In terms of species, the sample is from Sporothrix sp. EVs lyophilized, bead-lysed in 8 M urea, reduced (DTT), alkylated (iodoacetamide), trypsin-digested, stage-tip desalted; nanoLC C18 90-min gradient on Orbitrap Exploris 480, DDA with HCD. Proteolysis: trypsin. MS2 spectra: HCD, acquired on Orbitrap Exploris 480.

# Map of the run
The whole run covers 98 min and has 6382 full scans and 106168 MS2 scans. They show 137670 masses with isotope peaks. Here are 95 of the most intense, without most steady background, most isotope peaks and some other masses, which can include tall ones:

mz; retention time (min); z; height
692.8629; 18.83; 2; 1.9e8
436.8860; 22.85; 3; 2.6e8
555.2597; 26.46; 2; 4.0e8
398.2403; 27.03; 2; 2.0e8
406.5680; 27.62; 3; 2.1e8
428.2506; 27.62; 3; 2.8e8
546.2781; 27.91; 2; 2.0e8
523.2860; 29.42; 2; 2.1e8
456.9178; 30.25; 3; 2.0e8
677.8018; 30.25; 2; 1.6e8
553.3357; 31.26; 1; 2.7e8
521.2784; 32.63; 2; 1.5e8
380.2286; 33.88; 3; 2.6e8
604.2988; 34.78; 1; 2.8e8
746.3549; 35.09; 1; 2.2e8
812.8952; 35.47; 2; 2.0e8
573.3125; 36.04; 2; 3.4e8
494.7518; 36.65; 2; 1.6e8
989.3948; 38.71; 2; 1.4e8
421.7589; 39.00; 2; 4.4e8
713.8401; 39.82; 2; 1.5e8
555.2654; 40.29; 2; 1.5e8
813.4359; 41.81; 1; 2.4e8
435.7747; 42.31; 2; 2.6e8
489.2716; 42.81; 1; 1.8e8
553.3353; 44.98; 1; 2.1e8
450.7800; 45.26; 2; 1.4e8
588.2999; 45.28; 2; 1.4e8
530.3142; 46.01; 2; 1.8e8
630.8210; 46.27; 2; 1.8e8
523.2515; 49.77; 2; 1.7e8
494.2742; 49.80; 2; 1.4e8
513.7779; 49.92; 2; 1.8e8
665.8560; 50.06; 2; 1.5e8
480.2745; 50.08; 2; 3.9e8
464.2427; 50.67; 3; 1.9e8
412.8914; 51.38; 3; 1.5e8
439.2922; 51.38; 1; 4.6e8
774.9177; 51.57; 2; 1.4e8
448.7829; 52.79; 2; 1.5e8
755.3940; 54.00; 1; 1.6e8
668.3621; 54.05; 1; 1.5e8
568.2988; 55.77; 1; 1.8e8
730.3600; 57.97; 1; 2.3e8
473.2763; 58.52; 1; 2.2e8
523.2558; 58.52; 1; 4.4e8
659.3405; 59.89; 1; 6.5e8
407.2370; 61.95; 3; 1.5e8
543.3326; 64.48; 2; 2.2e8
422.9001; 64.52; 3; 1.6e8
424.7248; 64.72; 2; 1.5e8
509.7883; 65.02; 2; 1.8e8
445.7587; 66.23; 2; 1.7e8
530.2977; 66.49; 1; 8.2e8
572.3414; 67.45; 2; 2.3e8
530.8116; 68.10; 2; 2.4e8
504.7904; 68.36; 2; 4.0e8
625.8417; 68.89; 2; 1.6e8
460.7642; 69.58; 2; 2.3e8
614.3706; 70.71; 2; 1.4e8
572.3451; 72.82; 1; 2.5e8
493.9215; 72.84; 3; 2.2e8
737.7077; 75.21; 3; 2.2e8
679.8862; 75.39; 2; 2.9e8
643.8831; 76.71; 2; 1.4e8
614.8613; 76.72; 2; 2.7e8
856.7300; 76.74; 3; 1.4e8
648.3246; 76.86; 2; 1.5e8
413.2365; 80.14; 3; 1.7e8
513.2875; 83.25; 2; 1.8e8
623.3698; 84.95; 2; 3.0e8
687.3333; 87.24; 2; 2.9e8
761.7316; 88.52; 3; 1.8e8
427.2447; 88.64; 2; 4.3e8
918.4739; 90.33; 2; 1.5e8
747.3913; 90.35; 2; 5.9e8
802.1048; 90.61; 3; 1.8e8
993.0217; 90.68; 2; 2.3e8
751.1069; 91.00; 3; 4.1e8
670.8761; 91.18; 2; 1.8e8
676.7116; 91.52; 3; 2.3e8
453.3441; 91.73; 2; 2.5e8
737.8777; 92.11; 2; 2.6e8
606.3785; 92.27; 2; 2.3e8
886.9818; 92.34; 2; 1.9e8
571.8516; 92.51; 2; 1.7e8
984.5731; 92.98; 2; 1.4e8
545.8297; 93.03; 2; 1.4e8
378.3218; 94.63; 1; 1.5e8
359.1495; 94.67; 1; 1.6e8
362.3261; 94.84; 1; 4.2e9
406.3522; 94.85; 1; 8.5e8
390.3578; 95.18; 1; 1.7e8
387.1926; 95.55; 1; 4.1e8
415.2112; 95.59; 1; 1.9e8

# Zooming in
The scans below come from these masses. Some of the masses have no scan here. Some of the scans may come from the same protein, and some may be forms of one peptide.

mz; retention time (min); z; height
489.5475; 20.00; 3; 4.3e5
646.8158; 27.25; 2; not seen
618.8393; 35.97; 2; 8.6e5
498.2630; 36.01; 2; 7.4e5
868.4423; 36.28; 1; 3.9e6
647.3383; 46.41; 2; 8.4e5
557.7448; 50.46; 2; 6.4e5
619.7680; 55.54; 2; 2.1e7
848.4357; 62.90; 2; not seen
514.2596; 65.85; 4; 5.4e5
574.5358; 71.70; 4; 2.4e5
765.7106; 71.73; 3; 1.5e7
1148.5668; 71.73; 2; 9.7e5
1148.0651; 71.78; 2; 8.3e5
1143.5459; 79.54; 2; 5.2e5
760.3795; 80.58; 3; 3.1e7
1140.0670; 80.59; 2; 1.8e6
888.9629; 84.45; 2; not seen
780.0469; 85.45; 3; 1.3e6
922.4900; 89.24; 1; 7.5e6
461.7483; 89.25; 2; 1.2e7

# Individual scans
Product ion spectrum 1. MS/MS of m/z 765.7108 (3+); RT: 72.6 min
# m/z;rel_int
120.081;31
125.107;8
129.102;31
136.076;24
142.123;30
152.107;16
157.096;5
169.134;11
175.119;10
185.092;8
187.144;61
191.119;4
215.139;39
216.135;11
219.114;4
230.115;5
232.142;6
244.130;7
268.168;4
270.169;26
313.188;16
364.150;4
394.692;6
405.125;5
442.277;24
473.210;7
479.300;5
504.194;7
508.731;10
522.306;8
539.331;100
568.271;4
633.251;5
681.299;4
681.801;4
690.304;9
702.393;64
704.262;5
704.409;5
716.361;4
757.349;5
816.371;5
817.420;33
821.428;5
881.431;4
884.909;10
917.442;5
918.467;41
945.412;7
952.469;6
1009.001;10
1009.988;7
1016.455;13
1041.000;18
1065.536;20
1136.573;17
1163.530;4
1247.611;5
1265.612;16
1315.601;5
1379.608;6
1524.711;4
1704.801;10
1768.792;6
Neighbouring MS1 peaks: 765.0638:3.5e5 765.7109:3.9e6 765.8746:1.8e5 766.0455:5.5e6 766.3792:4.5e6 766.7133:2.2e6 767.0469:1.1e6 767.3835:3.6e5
Ranked matches:
1. LTPSKPM(+15.99)C(+57.02)VEAFTDYPPLGR 99%
From: Elongation factor 1-alpha (TEF1, A0ABP0B477, Sporothrix eucalyptigena)
Marked peaks: 175.12 (y(1)), 232.14 (y(2)), 442.28 (y(4)), 539.33 (y(5)), 270.17 (y(5)²⁺), 702.39 (y(6)), 817.42 (y(7)), 918.47 (y(8)), 1065.54 (y(9)), 1136.57 (y(10)), 1265.61 (y(11)), 1524.71 (y(13)), 1768.79 (y(15)), 884.91 (y(15)²⁺), 1041.00 (y(18)²⁺), 215.14 (b(2)), 522.31 (y(5)-NH3), 1247.61 (y(11)-H2O), 1704.80 (y(15)-CH4SO), 1009.00 (y(18)-CH4SO²⁺), 187.14 (a(2)), 157.10 (internal PS-CO), 185.09 (internal PS), 191.12 (internal AF-CO), 216.14 (internal SK), 219.11 (internal AF), 268.17 (internal PLG), 313.19 (internal PSK), 364.15 (internal FTD), 405.13 (internal PM(+15.99)C(+57.02)), 504.19 (internal PM(+15.99)C(+57.02)V), 120.08 (immonium F), 136.08 (immonium Y)

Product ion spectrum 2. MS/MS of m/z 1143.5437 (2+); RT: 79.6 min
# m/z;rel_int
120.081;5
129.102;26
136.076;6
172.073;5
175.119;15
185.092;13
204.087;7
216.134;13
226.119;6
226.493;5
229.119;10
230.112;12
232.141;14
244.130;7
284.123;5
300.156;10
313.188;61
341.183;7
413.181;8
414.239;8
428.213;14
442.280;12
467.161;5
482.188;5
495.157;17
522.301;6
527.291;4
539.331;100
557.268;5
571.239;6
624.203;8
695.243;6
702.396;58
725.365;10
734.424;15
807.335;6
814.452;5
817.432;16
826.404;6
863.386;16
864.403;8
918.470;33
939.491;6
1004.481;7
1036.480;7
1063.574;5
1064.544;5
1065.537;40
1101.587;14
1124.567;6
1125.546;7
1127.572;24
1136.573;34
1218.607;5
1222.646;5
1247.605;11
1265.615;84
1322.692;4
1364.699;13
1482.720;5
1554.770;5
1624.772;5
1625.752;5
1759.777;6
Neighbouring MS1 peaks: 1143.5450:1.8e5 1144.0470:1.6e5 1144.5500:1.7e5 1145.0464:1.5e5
Relative to scan 1, the neutral mass is about 9.04 Da lighter. Recurring here: that scan's y(4), y(5), y(6), y(7), y(8), y(9), y(10) and y(11). Shifted by that mass, divided by the ion's charge: scan 1's y(15) to 1759.78, y(18)²⁺ to 1036.48.
Ranked matches:
1. LTPSKPM(+15.99)C(+47.98)VEAFTDYPPLGR 85%
From: Elongation factor 1-alpha (TEF1, A0ABP0B477, Sporothrix eucalyptigena)
Marked peaks: 175.12 (y(1)), 232.14 (y(2)), 442.28 (y(4)), 539.33 (y(5)), 702.40 (y(6)), 817.43 (y(7)), 918.47 (y(8)), 1065.54 (y(9)), 1136.57 (y(10)), 1265.62 (y(11)), 1364.70 (y(12)), 1759.78 (y(15)), 1036.48 (y(18)²⁺), 522.30 (y(5)-NH3), 1247.61 (y(11)-H2O), 1004.48 (y(18)-CH4SO²⁺), 185.09 (internal PS), 216.13 (internal SK), 229.12 (internal VE), 300.16 (internal VEA), 313.19 (internal PSK), 414.24 (internal TPSK), 495.16 (internal PM(+15.99)C(+47.98)V), 624.20 (internal PM(+15.99)C(+47.98)VE), 695.24 (internal PM(+15.99)C(+47.98)VEA), 120.08 (immonium F), 136.08 (immonium Y)

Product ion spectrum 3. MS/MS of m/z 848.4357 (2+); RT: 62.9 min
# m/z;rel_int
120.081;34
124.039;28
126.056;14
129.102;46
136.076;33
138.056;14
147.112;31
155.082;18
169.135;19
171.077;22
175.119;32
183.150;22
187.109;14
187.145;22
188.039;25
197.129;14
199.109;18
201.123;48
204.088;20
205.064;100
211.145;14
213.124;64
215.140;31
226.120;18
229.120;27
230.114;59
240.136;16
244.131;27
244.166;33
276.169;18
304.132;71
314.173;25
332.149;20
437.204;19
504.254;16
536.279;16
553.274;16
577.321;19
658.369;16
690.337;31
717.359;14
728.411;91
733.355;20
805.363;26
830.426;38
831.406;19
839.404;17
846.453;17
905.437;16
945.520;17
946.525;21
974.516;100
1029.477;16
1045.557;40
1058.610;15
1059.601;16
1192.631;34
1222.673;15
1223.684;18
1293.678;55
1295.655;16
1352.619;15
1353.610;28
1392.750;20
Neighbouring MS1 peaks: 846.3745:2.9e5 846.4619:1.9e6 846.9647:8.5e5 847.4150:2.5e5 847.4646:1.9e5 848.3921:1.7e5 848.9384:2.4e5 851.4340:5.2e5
Ranked matches:
1. GM(+15.99)VVTFAPSNVTTEVK 99%
From: Elongation factor 1-alpha (TEF1, A0ABP0B477, Sporothrix eucalyptigena)
Marked peaks: 147.11 (y(1)), 577.32 (y(5)), 974.52 (y(9)), 1045.56 (y(10)), 1192.63 (y(11)), 1293.68 (y(12)), 1392.75 (y(13)), 205.06 (b(2)), 304.13 (b(3)), 504.25 (b(5)), 129.10 (y(1)-H2O), 658.37 (y(6)-H2O), 240.14 (b(3)-CH4SO), 332.15 (internal TTE), 120.08 (immonium F)

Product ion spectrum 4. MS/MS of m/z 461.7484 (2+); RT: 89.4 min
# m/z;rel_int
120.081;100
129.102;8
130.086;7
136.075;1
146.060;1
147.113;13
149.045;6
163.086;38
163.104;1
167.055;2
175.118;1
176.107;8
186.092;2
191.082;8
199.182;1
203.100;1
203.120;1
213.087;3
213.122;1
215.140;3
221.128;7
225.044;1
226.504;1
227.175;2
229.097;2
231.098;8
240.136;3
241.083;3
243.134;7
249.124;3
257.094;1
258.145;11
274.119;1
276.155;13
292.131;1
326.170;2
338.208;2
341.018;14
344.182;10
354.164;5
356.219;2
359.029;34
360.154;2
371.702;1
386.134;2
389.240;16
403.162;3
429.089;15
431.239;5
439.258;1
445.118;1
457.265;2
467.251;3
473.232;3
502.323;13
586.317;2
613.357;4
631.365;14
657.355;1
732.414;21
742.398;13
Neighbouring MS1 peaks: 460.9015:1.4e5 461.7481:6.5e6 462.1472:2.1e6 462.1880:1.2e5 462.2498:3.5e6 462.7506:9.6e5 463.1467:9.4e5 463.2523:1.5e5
Ranked matches:
1. (+43.01)-FTEILEK 85%
From: Elongation factor 1-alpha (TEF1, A0ABP0B477, Sporothrix eucalyptigena)
Marked peaks: 147.11 (y(1)), 276.16 (y(2)), 389.24 (y(3)), 502.32 (y(4)), 631.37 (y(5)), 732.41 (y(6)), 191.08 (b(1)), 292.13 (b(2)), 129.10 (y(1)-H2O), 130.09 (y(1)-NH3), 258.15 (y(2)-H2O), 613.36 (y(5)-H2O), 274.12 (b(2)-H2O), 403.16 (b(3)-H2O), 163.09 (a(1)), 199.18 (internal IL-CO), 213.09 (internal TE-H2O), 215.14 (internal EI-CO), 227.18 (internal IL), 231.10 (internal TE), 243.13 (internal EI), 326.17 (internal TEI-H2O), 338.21 (internal EIL-H2O), 344.18 (internal TEI), 356.22 (internal EIL), 457.27 (internal TEIL), 120.08 (immonium F)

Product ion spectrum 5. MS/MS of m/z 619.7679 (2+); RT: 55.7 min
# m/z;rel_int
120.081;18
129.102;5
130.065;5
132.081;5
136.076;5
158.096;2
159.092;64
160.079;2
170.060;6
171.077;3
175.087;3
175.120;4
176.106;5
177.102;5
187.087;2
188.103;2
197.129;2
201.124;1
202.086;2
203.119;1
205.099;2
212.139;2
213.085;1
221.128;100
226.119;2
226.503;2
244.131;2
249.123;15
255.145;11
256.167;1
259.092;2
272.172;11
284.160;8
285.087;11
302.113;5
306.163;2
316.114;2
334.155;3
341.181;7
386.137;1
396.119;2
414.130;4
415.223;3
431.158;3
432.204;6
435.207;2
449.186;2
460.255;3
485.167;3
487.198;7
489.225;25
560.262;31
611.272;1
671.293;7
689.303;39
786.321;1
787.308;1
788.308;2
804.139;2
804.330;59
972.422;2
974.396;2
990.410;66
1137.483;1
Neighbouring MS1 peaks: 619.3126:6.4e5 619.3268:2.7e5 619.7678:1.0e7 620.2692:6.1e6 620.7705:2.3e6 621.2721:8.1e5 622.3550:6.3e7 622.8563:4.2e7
Ranked matches:
1. TFWDEAGC(+57.02)PR 99%
From: Probable glucan endo-1,3-beta-glucosidase eglC (SEPCBS57363_000963, A0ABP0D961, Sporothrix epigloea)
Marked peaks: 175.12 (y(1)), 272.17 (y(2)), 432.20 (y(3)), 489.23 (y(4)), 560.26 (y(5)), 689.30 (y(6)), 804.33 (y(7)), 990.41 (y(8)), 1137.48 (y(9)), 249.12 (b(2)), 435.21 (b(3)), 255.15 (y(2)-NH3), 671.29 (y(6)-H2O), 786.32 (y(7)-H2O), 787.31 (y(7)-NH3), 487.20 (y(8)-NH3²⁺), 221.13 (a(2)), 302.11 (internal WD), 306.16 (internal FW-CO), 316.11 (internal DEA), 334.16 (internal FW), 431.16 (internal WDE), 449.19 (internal FWD), 120.08 (immonium F), 159.09 (immonium W)

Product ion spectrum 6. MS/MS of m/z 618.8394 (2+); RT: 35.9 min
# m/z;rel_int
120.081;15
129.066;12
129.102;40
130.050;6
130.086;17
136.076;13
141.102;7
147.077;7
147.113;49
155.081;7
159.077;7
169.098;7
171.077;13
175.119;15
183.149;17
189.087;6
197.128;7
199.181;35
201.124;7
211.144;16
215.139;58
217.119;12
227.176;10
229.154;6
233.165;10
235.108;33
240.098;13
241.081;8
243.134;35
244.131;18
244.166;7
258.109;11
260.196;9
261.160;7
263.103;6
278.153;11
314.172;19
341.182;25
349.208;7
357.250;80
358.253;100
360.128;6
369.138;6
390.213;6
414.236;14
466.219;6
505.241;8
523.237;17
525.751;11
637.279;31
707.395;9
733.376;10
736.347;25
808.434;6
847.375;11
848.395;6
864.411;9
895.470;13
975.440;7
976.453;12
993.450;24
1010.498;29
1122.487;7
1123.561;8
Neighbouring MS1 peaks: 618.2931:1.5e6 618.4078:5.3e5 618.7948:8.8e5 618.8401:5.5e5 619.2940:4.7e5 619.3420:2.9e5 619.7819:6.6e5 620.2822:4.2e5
Ranked matches:
1. ILDSTGTSITTK 99%
From: RNA helicase (PRP5, A0ABP0BJ85, Sporothrix eucalyptigena)
Marked peaks: 147.11 (y(1)), 349.21 (y(3)), 707.40 (y(7)), 808.43 (y(8)), 895.47 (y(9)), 1010.50 (y(10)), 227.18 (b(2)), 129.10 (y(1)-H2O), 130.09 (y(1)-NH3), 199.18 (a(2))

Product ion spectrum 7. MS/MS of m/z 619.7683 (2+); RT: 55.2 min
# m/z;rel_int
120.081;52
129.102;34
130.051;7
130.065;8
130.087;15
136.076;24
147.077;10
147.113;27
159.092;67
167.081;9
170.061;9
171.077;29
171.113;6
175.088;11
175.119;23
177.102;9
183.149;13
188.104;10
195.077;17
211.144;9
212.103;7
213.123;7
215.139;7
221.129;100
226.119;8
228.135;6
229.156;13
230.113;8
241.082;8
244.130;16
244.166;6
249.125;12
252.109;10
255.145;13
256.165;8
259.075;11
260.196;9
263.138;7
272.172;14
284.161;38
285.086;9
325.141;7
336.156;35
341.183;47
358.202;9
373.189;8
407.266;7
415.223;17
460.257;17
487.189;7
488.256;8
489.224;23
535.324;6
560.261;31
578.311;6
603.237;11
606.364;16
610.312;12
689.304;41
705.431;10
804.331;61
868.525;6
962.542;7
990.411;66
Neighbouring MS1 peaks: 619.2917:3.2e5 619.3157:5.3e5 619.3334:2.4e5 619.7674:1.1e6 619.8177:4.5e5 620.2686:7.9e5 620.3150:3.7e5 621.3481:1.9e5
Same precursor as scan 5. Shared peaks include that scan's b(2), y(1), y(2), y(4), y(5), y(6), y(7) and y(8).
Ranked matches:
1. TFWDEAGC(+57.02)PR 99%
From: Probable glucan endo-1,3-beta-glucosidase eglC (SEPCBS57363_000963, A0ABP0D961, Sporothrix epigloea)
Marked peaks: 175.12 (y(1)), 272.17 (y(2)), 489.22 (y(4)), 560.26 (y(5)), 689.30 (y(6)), 804.33 (y(7)), 990.41 (y(8)), 249.13 (b(2)), 255.15 (y(2)-NH3), 221.13 (a(2)), 120.08 (immonium F), 159.09 (immonium W)

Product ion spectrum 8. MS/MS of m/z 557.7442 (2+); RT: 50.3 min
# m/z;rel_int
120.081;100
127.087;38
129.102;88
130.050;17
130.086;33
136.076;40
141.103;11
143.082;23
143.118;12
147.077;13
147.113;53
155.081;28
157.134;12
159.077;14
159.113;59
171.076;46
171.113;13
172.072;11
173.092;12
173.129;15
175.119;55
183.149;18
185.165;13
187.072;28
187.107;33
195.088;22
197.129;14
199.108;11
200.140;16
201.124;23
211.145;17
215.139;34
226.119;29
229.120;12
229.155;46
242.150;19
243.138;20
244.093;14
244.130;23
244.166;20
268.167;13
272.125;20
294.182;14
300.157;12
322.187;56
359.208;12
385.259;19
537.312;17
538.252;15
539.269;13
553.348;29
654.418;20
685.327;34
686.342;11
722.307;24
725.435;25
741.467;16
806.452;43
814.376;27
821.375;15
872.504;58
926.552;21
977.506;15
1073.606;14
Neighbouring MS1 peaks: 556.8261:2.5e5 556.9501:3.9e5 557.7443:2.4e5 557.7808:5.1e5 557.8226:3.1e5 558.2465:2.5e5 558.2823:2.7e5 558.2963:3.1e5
Ranked matches:
1. GGGEEFTDFR 85%
From: Lipin Ned1 (ned1, A0ABP0BRU2, Sporothrix eucalyptigena)
Marked peaks: 175.12 (y(1)), 322.19 (y(2)), 538.25 (y(4)), 685.33 (y(5)), 814.38 (y(6)), 172.07 (b(3)), 120.08 (immonium F)

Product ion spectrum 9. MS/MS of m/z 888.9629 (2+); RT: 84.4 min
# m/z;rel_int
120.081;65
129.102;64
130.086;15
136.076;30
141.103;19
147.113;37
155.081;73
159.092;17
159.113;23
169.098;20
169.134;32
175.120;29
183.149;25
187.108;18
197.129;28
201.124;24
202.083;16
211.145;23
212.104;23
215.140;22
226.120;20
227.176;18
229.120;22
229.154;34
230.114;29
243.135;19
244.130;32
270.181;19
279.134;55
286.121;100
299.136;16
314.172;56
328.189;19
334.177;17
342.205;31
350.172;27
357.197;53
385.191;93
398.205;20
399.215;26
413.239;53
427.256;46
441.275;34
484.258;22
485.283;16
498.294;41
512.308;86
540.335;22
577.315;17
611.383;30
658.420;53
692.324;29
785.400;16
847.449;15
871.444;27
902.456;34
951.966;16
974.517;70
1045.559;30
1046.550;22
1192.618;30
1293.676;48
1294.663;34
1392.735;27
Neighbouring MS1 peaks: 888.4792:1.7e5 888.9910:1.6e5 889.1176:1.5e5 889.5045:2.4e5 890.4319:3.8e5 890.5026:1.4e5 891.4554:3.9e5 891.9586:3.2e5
Compared with scan 3, this peptide measures about 81.05 Da heavier. Recurring here: scan 3's y(1), y(5), y(9), y(10), y(11), y(12) and y(13). Shifted by that mass: that scan's b(2) to 286.12 (b(3) here), b(3) to 385.19 (b(4) here).
Ranked matches:
1. PGMVVTFAPSNVTTEVK 99%
From: Elongation factor 1-alpha (TEF1, A0ABP0B477, Sporothrix eucalyptigena)
Marked peaks: 147.11 (y(1)), 577.32 (y(5)), 974.52 (y(9)), 1045.56 (y(10)), 1192.62 (y(11)), 1293.68 (y(12)), 1392.74 (y(13)), 155.08 (b(2)), 286.12 (b(3)), 385.19 (b(4)), 484.26 (b(5)), 129.10 (y(1)-H2O), 130.09 (y(1)-NH3), 229.15 (y(2)-NH3), 785.40 (b(8)-H2O), 357.20 (a(4)), 299.14 (internal PSN), 398.21 (internal PSNV), 120.08 (immonium F)

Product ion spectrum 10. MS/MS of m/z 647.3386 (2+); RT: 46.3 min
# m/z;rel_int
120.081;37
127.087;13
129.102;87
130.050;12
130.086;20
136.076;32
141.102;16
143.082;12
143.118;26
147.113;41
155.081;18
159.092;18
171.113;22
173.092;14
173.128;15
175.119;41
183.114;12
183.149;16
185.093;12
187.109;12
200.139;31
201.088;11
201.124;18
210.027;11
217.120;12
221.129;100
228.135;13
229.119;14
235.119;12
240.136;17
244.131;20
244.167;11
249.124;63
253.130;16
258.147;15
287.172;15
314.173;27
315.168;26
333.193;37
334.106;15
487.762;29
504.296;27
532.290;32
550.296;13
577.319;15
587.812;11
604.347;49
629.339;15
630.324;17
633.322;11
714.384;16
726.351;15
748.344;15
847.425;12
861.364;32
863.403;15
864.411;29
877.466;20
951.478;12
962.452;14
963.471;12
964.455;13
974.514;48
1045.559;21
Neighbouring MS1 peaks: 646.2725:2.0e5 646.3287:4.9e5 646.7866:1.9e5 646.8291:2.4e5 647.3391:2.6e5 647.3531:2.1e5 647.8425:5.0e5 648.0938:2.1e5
Relative to scan 9, the neutral mass is about 483.25 Da lighter. Shared peaks include that scan's y(1), y(5), y(9) and y(10).
Ranked matches:
1. TFAPSNVTTEVK 85%
From: Elongation factor 1-alpha (TEF1, A0ABP0B477, Sporothrix eucalyptigena)
Marked peaks: 147.11 (y(1)), 577.32 (y(5)), 877.47 (y(8)), 974.51 (y(9)), 487.76 (y(9)²⁺), 1045.56 (y(10)), 249.12 (b(2)), 129.10 (y(1)-H2O), 130.09 (y(1)-NH3), 587.81 (y(11)-H2O²⁺), 221.13 (a(2)), 315.17 (internal NVT), 120.08 (immonium F)

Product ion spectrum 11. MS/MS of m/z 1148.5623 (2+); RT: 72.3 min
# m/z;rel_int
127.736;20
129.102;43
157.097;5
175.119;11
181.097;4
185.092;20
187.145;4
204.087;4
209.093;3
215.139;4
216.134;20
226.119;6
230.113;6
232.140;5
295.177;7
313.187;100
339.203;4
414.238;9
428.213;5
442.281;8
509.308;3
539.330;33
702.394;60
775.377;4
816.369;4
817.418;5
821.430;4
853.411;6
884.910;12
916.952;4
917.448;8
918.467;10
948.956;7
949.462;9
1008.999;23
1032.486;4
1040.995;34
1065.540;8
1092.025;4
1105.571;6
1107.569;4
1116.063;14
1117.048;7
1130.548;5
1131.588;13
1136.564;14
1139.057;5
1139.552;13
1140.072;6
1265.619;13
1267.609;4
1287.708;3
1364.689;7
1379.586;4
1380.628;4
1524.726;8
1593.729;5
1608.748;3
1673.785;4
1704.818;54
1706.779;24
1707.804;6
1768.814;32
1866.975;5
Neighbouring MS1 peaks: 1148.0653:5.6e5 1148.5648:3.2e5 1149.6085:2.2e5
Ranked matches:
1. LTPSKPM(+15.99)C(+57.02)VEAFTDYPPLGR as its M+1 isotope 99%
From: Elongation factor 1-alpha (TEF1, A0ABP0B477, Sporothrix eucalyptigena)
Marked peaks: 175.12 (y(1)), 232.14 (y(2)), 442.28 (y(4)), 539.33 (y(5)), 702.39 (y(6)), 817.42 (y(7)), 918.47 (y(8)), 1065.54 (y(9)), 1136.56 (y(10)), 1265.62 (y(11)), 1364.69 (y(12)), 1524.73 (y(13)), 1768.81 (y(15)), 884.91 (y(15)²⁺), 948.96 (y(16)²⁺), 1041.00 (y(18)²⁺), 215.14 (b(2)), 1593.73 (b(14)), 1032.49 (b(18)²⁺), 916.95 (y(16)-CH4SO²⁺), 1009.00 (y(18)-CH4SO²⁺), 509.31 (b(5)-H2O), 187.15 (a(2)), 1116.06 (prec-CH4SO²⁺), 1139.06 (prec-H2O²⁺), 1139.55 (prec-NH3²⁺), 295.18 (internal PSK-H2O), 313.19 (internal PSK), 414.24 (internal TPSK), 917.45 (y(16)-CH4SO²⁺ 13C), 949.46 (y(16)²⁺ 13C)

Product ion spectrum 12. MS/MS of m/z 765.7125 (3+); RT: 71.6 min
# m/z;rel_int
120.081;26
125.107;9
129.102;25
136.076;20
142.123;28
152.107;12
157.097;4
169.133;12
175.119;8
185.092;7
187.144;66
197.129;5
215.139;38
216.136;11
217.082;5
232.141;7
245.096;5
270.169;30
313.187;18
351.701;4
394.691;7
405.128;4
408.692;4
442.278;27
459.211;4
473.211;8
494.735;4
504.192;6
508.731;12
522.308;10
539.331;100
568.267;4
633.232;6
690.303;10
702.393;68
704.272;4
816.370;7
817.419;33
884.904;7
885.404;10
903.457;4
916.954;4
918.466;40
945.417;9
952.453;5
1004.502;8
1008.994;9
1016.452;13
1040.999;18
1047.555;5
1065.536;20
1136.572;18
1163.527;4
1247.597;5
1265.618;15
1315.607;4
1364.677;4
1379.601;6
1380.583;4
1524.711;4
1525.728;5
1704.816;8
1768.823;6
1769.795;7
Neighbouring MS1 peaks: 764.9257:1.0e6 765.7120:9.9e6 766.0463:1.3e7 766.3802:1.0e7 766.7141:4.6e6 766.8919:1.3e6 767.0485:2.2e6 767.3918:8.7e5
Same precursor as scan 1. Shared peaks include that scan's y(7), y(8), y(9), y(10), y(11), y(13), y(15)²⁺ and y(18)²⁺.
Ranked matches:
1. LTPSKPM(+15.99)C(+57.02)VEAFTDYPPLGR 99%
From: Elongation factor 1-alpha (TEF1, A0ABP0B477, Sporothrix eucalyptigena)
Marked peaks: 175.12 (y(1)), 232.14 (y(2)), 442.28 (y(4)), 539.33 (y(5)), 270.17 (y(5)²⁺), 702.39 (y(6)), 351.70 (y(6)²⁺), 817.42 (y(7)), 918.47 (y(8)), 1065.54 (y(9)), 1136.57 (y(10)), 1265.62 (y(11)), 1364.68 (y(12)), 1524.71 (y(13)), 884.90 (y(15)²⁺), 1041.00 (y(18)²⁺), 215.14 (b(2)), 522.31 (y(5)-NH3), 1247.60 (y(11)-H2O), 1704.82 (y(15)-CH4SO), 1008.99 (y(18)-CH4SO²⁺), 197.13 (b(2)-H2O), 187.14 (a(2)), 157.10 (internal PS-CO), 185.09 (internal PS), 216.14 (internal SK), 217.08 (internal TD), 245.10 (internal PM(+15.99)), 313.19 (internal PSK), 405.13 (internal PM(+15.99)C(+57.02)), 504.19 (internal PM(+15.99)C(+57.02)V), 704.27 (internal PM(+15.99)C(+57.02)VEA), 120.08 (immonium F), 136.08 (immonium Y), 885.40 (y(15)²⁺ 13C)

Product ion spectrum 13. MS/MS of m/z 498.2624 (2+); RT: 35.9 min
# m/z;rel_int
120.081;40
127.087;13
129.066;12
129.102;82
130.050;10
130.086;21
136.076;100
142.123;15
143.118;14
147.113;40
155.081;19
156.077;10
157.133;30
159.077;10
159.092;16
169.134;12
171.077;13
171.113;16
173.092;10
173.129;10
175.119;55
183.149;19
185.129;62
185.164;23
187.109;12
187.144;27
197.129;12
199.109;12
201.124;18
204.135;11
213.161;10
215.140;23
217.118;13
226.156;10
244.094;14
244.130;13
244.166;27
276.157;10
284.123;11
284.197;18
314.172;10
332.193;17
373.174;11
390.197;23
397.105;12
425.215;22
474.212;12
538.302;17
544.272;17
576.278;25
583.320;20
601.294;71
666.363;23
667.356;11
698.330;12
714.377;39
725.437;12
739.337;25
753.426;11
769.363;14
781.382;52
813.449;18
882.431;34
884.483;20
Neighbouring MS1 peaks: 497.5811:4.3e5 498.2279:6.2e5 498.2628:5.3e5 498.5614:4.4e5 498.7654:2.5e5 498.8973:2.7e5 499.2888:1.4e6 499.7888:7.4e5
Ranked matches:
1. LTDQISYR 99%
From: Lipin Ned1 (ned1, A0ABP0BRU2, Sporothrix eucalyptigena)
Marked peaks: 175.12 (y(1)), 425.22 (y(3)), 538.30 (y(4)), 666.36 (y(5)), 781.38 (y(6)), 882.43 (y(7)), 215.14 (b(2)), 197.13 (b(2)-H2O), 187.14 (a(2)), 136.08 (immonium Y)

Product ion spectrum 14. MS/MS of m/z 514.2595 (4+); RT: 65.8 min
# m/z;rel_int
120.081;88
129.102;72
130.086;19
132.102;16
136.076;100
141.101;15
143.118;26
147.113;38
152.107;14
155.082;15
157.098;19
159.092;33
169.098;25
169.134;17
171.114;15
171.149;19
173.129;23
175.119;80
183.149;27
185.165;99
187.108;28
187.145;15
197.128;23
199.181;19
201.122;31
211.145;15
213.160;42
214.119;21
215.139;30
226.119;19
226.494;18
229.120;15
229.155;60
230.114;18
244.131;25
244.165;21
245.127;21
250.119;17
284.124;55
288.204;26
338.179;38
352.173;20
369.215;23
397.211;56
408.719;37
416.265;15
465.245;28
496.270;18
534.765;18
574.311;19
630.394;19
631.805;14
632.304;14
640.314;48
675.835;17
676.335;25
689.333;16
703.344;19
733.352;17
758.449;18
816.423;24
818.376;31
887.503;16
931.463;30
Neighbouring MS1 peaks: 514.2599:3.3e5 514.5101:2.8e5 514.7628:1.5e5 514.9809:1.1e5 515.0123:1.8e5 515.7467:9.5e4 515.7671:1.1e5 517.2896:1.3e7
Ranked matches:
1. LVVNYDAPNHLEDYVHR 99%
From: RNA helicase (PRP5, A0ABP0BJ85, Sporothrix eucalyptigena)
Marked peaks: 175.12 (y(1)), 574.31 (y(4)), 689.33 (y(5)), 818.38 (y(6)), 931.46 (y(7)), 534.77 (y(8)²⁺), 640.31 (y(10)²⁺), 675.84 (y(11)²⁺), 733.35 (y(12)²⁺), 213.16 (b(2)), 631.81 (y(10)-NH3²⁺), 185.17 (a(2)), 284.12 (internal DAP), 136.08 (immonium Y), 632.30 (y(10)-NH3²⁺ 13C), 676.34 (y(11)²⁺ 13C)

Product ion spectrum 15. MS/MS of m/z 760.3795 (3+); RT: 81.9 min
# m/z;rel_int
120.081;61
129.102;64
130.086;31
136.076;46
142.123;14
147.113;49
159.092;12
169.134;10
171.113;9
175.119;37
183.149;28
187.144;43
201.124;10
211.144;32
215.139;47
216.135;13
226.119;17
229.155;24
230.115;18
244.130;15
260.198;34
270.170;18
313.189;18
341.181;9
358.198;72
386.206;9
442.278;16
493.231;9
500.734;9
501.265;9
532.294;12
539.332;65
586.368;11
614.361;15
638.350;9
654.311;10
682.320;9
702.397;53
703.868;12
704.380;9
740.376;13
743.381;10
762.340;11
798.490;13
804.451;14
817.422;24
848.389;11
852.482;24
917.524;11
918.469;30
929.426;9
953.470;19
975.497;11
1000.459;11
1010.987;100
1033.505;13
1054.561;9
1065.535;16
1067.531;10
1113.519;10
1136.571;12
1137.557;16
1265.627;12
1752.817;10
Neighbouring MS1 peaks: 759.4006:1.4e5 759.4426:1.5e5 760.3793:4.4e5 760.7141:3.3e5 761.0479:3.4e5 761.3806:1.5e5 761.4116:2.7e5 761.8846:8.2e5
Against scan 1, this peptide measures about 15.99 Da lighter. Shared peaks include that scan's y(5), y(5)²⁺, y(6), y(7), y(8), y(9), y(10) and y(11). Moved by the same mass: scan 1's y(15) to 1752.82.
Ranked matches:
1. LTPSKPMC(+57.02)VEAFTDYPPLGR 99%
From: Elongation factor 1-alpha (TEF1, A0ABP0B477, Sporothrix eucalyptigena)
Marked peaks: 175.12 (y(1)), 442.28 (y(4)), 539.33 (y(5)), 270.17 (y(5)²⁺), 702.40 (y(6)), 817.42 (y(7)), 918.47 (y(8)), 1065.54 (y(9)), 1136.57 (y(10)), 1265.63 (y(11)), 1752.82 (y(15)), 215.14 (b(2)), 187.14 (a(2)), 313.19 (internal PSK), 120.08 (immonium F), 136.08 (immonium Y)

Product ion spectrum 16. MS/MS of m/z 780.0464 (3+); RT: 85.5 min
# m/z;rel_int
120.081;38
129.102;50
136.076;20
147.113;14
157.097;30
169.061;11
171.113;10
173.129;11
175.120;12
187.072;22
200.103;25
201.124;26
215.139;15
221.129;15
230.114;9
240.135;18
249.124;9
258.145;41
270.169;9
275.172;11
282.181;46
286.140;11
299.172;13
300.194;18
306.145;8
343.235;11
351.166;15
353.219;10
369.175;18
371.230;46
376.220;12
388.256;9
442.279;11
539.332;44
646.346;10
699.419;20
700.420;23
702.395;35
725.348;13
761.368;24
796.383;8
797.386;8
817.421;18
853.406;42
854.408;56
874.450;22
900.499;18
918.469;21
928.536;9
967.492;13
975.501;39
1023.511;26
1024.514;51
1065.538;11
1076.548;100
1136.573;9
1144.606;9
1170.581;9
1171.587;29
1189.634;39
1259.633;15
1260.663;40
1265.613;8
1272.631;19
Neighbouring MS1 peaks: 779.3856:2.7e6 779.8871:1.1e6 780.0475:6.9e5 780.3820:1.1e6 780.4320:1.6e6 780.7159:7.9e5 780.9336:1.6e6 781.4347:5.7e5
Relative to scan 12, the neutral mass is about 43.00 Da heavier. Recurring here: scan 12's y(5), y(5)²⁺, y(6), y(7), y(8), y(9), y(10) and y(11). Moved by the same mass: that scan's b(2) to 258.15.
Ranked matches:
1. (+43.01)-LTPSKPM(+15.99)C(+57.02)VEAFTDYPPLGR 85%
From: Elongation factor 1-alpha (TEF1, A0ABP0B477, Sporothrix eucalyptigena)
Marked peaks: 175.12 (y(1)), 442.28 (y(4)), 539.33 (y(5)), 270.17 (y(5)²⁺), 702.40 (y(6)), 817.42 (y(7)), 918.47 (y(8)), 1065.54 (y(9)), 1136.57 (y(10)), 1265.61 (y(11)), 157.10 (b(1)), 258.15 (b(2)), 240.14 (b(2)-H2O), 797.39 (b(7)-NH3), 129.10 (a(1)), 286.14 (internal TPS), 120.08 (immonium F), 136.08 (immonium Y)

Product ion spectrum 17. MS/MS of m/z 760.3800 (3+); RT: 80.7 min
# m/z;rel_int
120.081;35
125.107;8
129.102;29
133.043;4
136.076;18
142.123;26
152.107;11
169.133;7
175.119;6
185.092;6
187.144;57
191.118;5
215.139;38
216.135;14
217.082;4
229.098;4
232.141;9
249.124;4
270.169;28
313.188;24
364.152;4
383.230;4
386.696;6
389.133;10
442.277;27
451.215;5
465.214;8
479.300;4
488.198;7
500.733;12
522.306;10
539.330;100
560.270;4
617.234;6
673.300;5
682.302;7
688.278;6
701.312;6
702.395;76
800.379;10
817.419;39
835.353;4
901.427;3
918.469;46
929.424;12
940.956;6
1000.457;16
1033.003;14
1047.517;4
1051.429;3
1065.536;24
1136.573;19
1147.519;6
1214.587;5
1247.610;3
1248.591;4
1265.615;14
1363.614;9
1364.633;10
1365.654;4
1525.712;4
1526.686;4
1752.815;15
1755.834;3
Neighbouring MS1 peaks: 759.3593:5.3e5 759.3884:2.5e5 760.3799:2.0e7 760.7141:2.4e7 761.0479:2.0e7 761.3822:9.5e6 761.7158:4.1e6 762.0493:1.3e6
Same precursor as scan 15. The peaks in common include that scan's y(5)²⁺, y(6), y(7), y(8), y(9), y(10), y(11) and y(15).
Ranked matches:
1. LTPSKPMC(+57.02)VEAFTDYPPLGR 99%
From: Elongation factor 1-alpha (TEF1, A0ABP0B477, Sporothrix eucalyptigena)
Marked peaks: 175.12 (y(1)), 232.14 (y(2)), 442.28 (y(4)), 539.33 (y(5)), 270.17 (y(5)²⁺), 702.40 (y(6)), 817.42 (y(7)), 918.47 (y(8)), 1065.54 (y(9)), 1136.57 (y(10)), 1265.62 (y(11)), 1752.82 (y(15)), 940.96 (y(16)²⁺), 1033.00 (y(18)²⁺), 215.14 (b(2)), 1214.59 (b(11)), 522.31 (y(5)-NH3), 1047.52 (y(9)-H2O), 1247.61 (y(11)-H2O), 1248.59 (y(11)-NH3), 187.14 (a(2)), 185.09 (internal PS), 216.14 (internal SK), 217.08 (internal TD), 249.12 (internal FT), 313.19 (internal PSK), 364.15 (internal FTD), 389.13 (internal PMC(+57.02)), 488.20 (internal PMC(+57.02)V), 688.28 (internal PMC(+57.02)VEA), 701.31 (internal PSKPMC(+57.02)), 120.08 (immonium F), 133.04 (immonium C(cam)), 136.08 (immonium Y)

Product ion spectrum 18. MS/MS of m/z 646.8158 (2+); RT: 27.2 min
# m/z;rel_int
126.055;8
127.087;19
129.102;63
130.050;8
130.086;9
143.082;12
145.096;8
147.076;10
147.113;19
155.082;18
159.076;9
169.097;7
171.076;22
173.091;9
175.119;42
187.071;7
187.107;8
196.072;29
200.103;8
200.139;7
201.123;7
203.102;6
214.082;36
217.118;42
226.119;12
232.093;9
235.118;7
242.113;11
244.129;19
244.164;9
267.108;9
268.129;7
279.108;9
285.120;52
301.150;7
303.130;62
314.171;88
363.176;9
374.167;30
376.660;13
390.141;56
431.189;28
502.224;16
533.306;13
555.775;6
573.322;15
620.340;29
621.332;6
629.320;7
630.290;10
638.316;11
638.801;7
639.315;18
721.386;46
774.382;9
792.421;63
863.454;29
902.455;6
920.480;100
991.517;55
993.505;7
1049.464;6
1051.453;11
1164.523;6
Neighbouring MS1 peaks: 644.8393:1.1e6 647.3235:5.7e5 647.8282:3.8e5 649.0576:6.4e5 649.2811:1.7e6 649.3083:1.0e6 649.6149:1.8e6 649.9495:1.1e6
Ranked matches: none found

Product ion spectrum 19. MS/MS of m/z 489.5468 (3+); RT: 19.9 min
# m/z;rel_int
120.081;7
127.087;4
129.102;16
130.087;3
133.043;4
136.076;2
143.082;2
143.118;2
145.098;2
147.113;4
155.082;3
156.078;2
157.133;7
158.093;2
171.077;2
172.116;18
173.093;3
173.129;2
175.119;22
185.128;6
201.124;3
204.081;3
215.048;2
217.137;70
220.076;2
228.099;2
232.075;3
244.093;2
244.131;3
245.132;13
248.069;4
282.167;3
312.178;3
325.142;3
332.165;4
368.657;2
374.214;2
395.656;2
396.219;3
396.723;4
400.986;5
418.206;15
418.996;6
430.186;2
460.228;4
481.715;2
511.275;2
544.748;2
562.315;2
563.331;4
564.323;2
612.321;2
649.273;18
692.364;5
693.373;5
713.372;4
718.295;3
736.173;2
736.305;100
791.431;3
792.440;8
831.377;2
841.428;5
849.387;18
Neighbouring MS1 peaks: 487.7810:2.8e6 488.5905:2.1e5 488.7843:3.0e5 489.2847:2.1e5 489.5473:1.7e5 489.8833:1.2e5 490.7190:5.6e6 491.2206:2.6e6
Ranked matches:
1. AC(+57.02)FSC(+57.02)GATTHQAR 90%
From: CCHC-type domain-containing protein (SEUCBS140593_008489, A0ABP0CP05, Sporothrix eucalyptigena)
Marked peaks: 175.12 (y(1)), 374.21 (y(3)), 511.28 (y(4)), 612.32 (y(5)), 713.37 (y(6)), 841.43 (y(8)), 544.75 (y(10)²⁺), 232.08 (b(2)), 158.09 (y(1)-NH3), 204.08 (a(2)), 120.08 (immonium F), 133.04 (immonium C(cam))

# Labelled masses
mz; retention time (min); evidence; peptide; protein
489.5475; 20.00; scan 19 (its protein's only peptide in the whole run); AC(+57.02)FSC(+57.02)GATTHQAR; CCHC-type domain-containing protein (A0ABP0CP05) (rests on one peptide)
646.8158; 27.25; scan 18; unlabelled; -
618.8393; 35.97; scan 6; ILDSTGTSITTK; PRP5
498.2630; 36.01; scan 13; LTDQISYR; ned1
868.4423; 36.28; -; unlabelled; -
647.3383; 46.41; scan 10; TFAPSNVTTEVK; TEF1
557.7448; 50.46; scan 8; GGGEEFTDFR; ned1
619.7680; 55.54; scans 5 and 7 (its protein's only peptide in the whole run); TFWDEAGC(+57.02)PR; Probable glucan endo-1,3-beta-glucosidase eglC (A0ABP0D961) (rests on one peptide)
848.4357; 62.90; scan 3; GM(+15.99)VVTFAPSNVTTEVK; TEF1
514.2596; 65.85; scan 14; LVVNYDAPNHLEDYVHR; PRP5
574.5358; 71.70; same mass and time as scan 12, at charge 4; LTPSKPM(+15.99)C(+57.02)VEAFTDYPPLGR; TEF1
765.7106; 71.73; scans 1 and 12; LTPSKPM(+15.99)C(+57.02)VEAFTDYPPLGR; TEF1
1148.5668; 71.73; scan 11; LTPSKPM(+15.99)C(+57.02)VEAFTDYPPLGR as its M+1 isotope; TEF1
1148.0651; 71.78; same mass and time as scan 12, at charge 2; LTPSKPM(+15.99)C(+57.02)VEAFTDYPPLGR; TEF1
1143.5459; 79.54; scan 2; LTPSKPM(+15.99)C(+47.98)VEAFTDYPPLGR; TEF1
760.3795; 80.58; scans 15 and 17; LTPSKPMC(+57.02)VEAFTDYPPLGR; TEF1
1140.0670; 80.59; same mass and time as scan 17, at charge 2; LTPSKPMC(+57.02)VEAFTDYPPLGR; TEF1
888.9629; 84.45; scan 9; PGMVVTFAPSNVTTEVK; TEF1
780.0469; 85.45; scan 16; (+43.01)-LTPSKPM(+15.99)C(+57.02)VEAFTDYPPLGR; TEF1
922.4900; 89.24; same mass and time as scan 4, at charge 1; (+43.01)-FTEILEK; TEF1
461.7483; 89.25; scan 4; (+43.01)-FTEILEK; TEF1

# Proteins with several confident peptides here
- Scans 1, 2, 3, 4, 9, 10, 11, 12, 15, 16 and 17: 5 peptides of Elongation factor 1-alpha (TEF1, A0ABP0B477, Sporothrix eucalyptigena). These scans cover residues 273-289, 371-377 and 403-422 of its 460 residues.
- Scans 6 and 14: 2 peptides of RNA helicase (PRP5, A0ABP0BJ85, Sporothrix eucalyptigena). These scans cover residues 929-945 and 1173-1184 of its 1248 residues.
- Scans 8 and 13: 2 peptides of Lipin Ned1 (ned1, A0ABP0BRU2, Sporothrix eucalyptigena). These scans cover residues 582-589 and 641-650 of its 870 residues.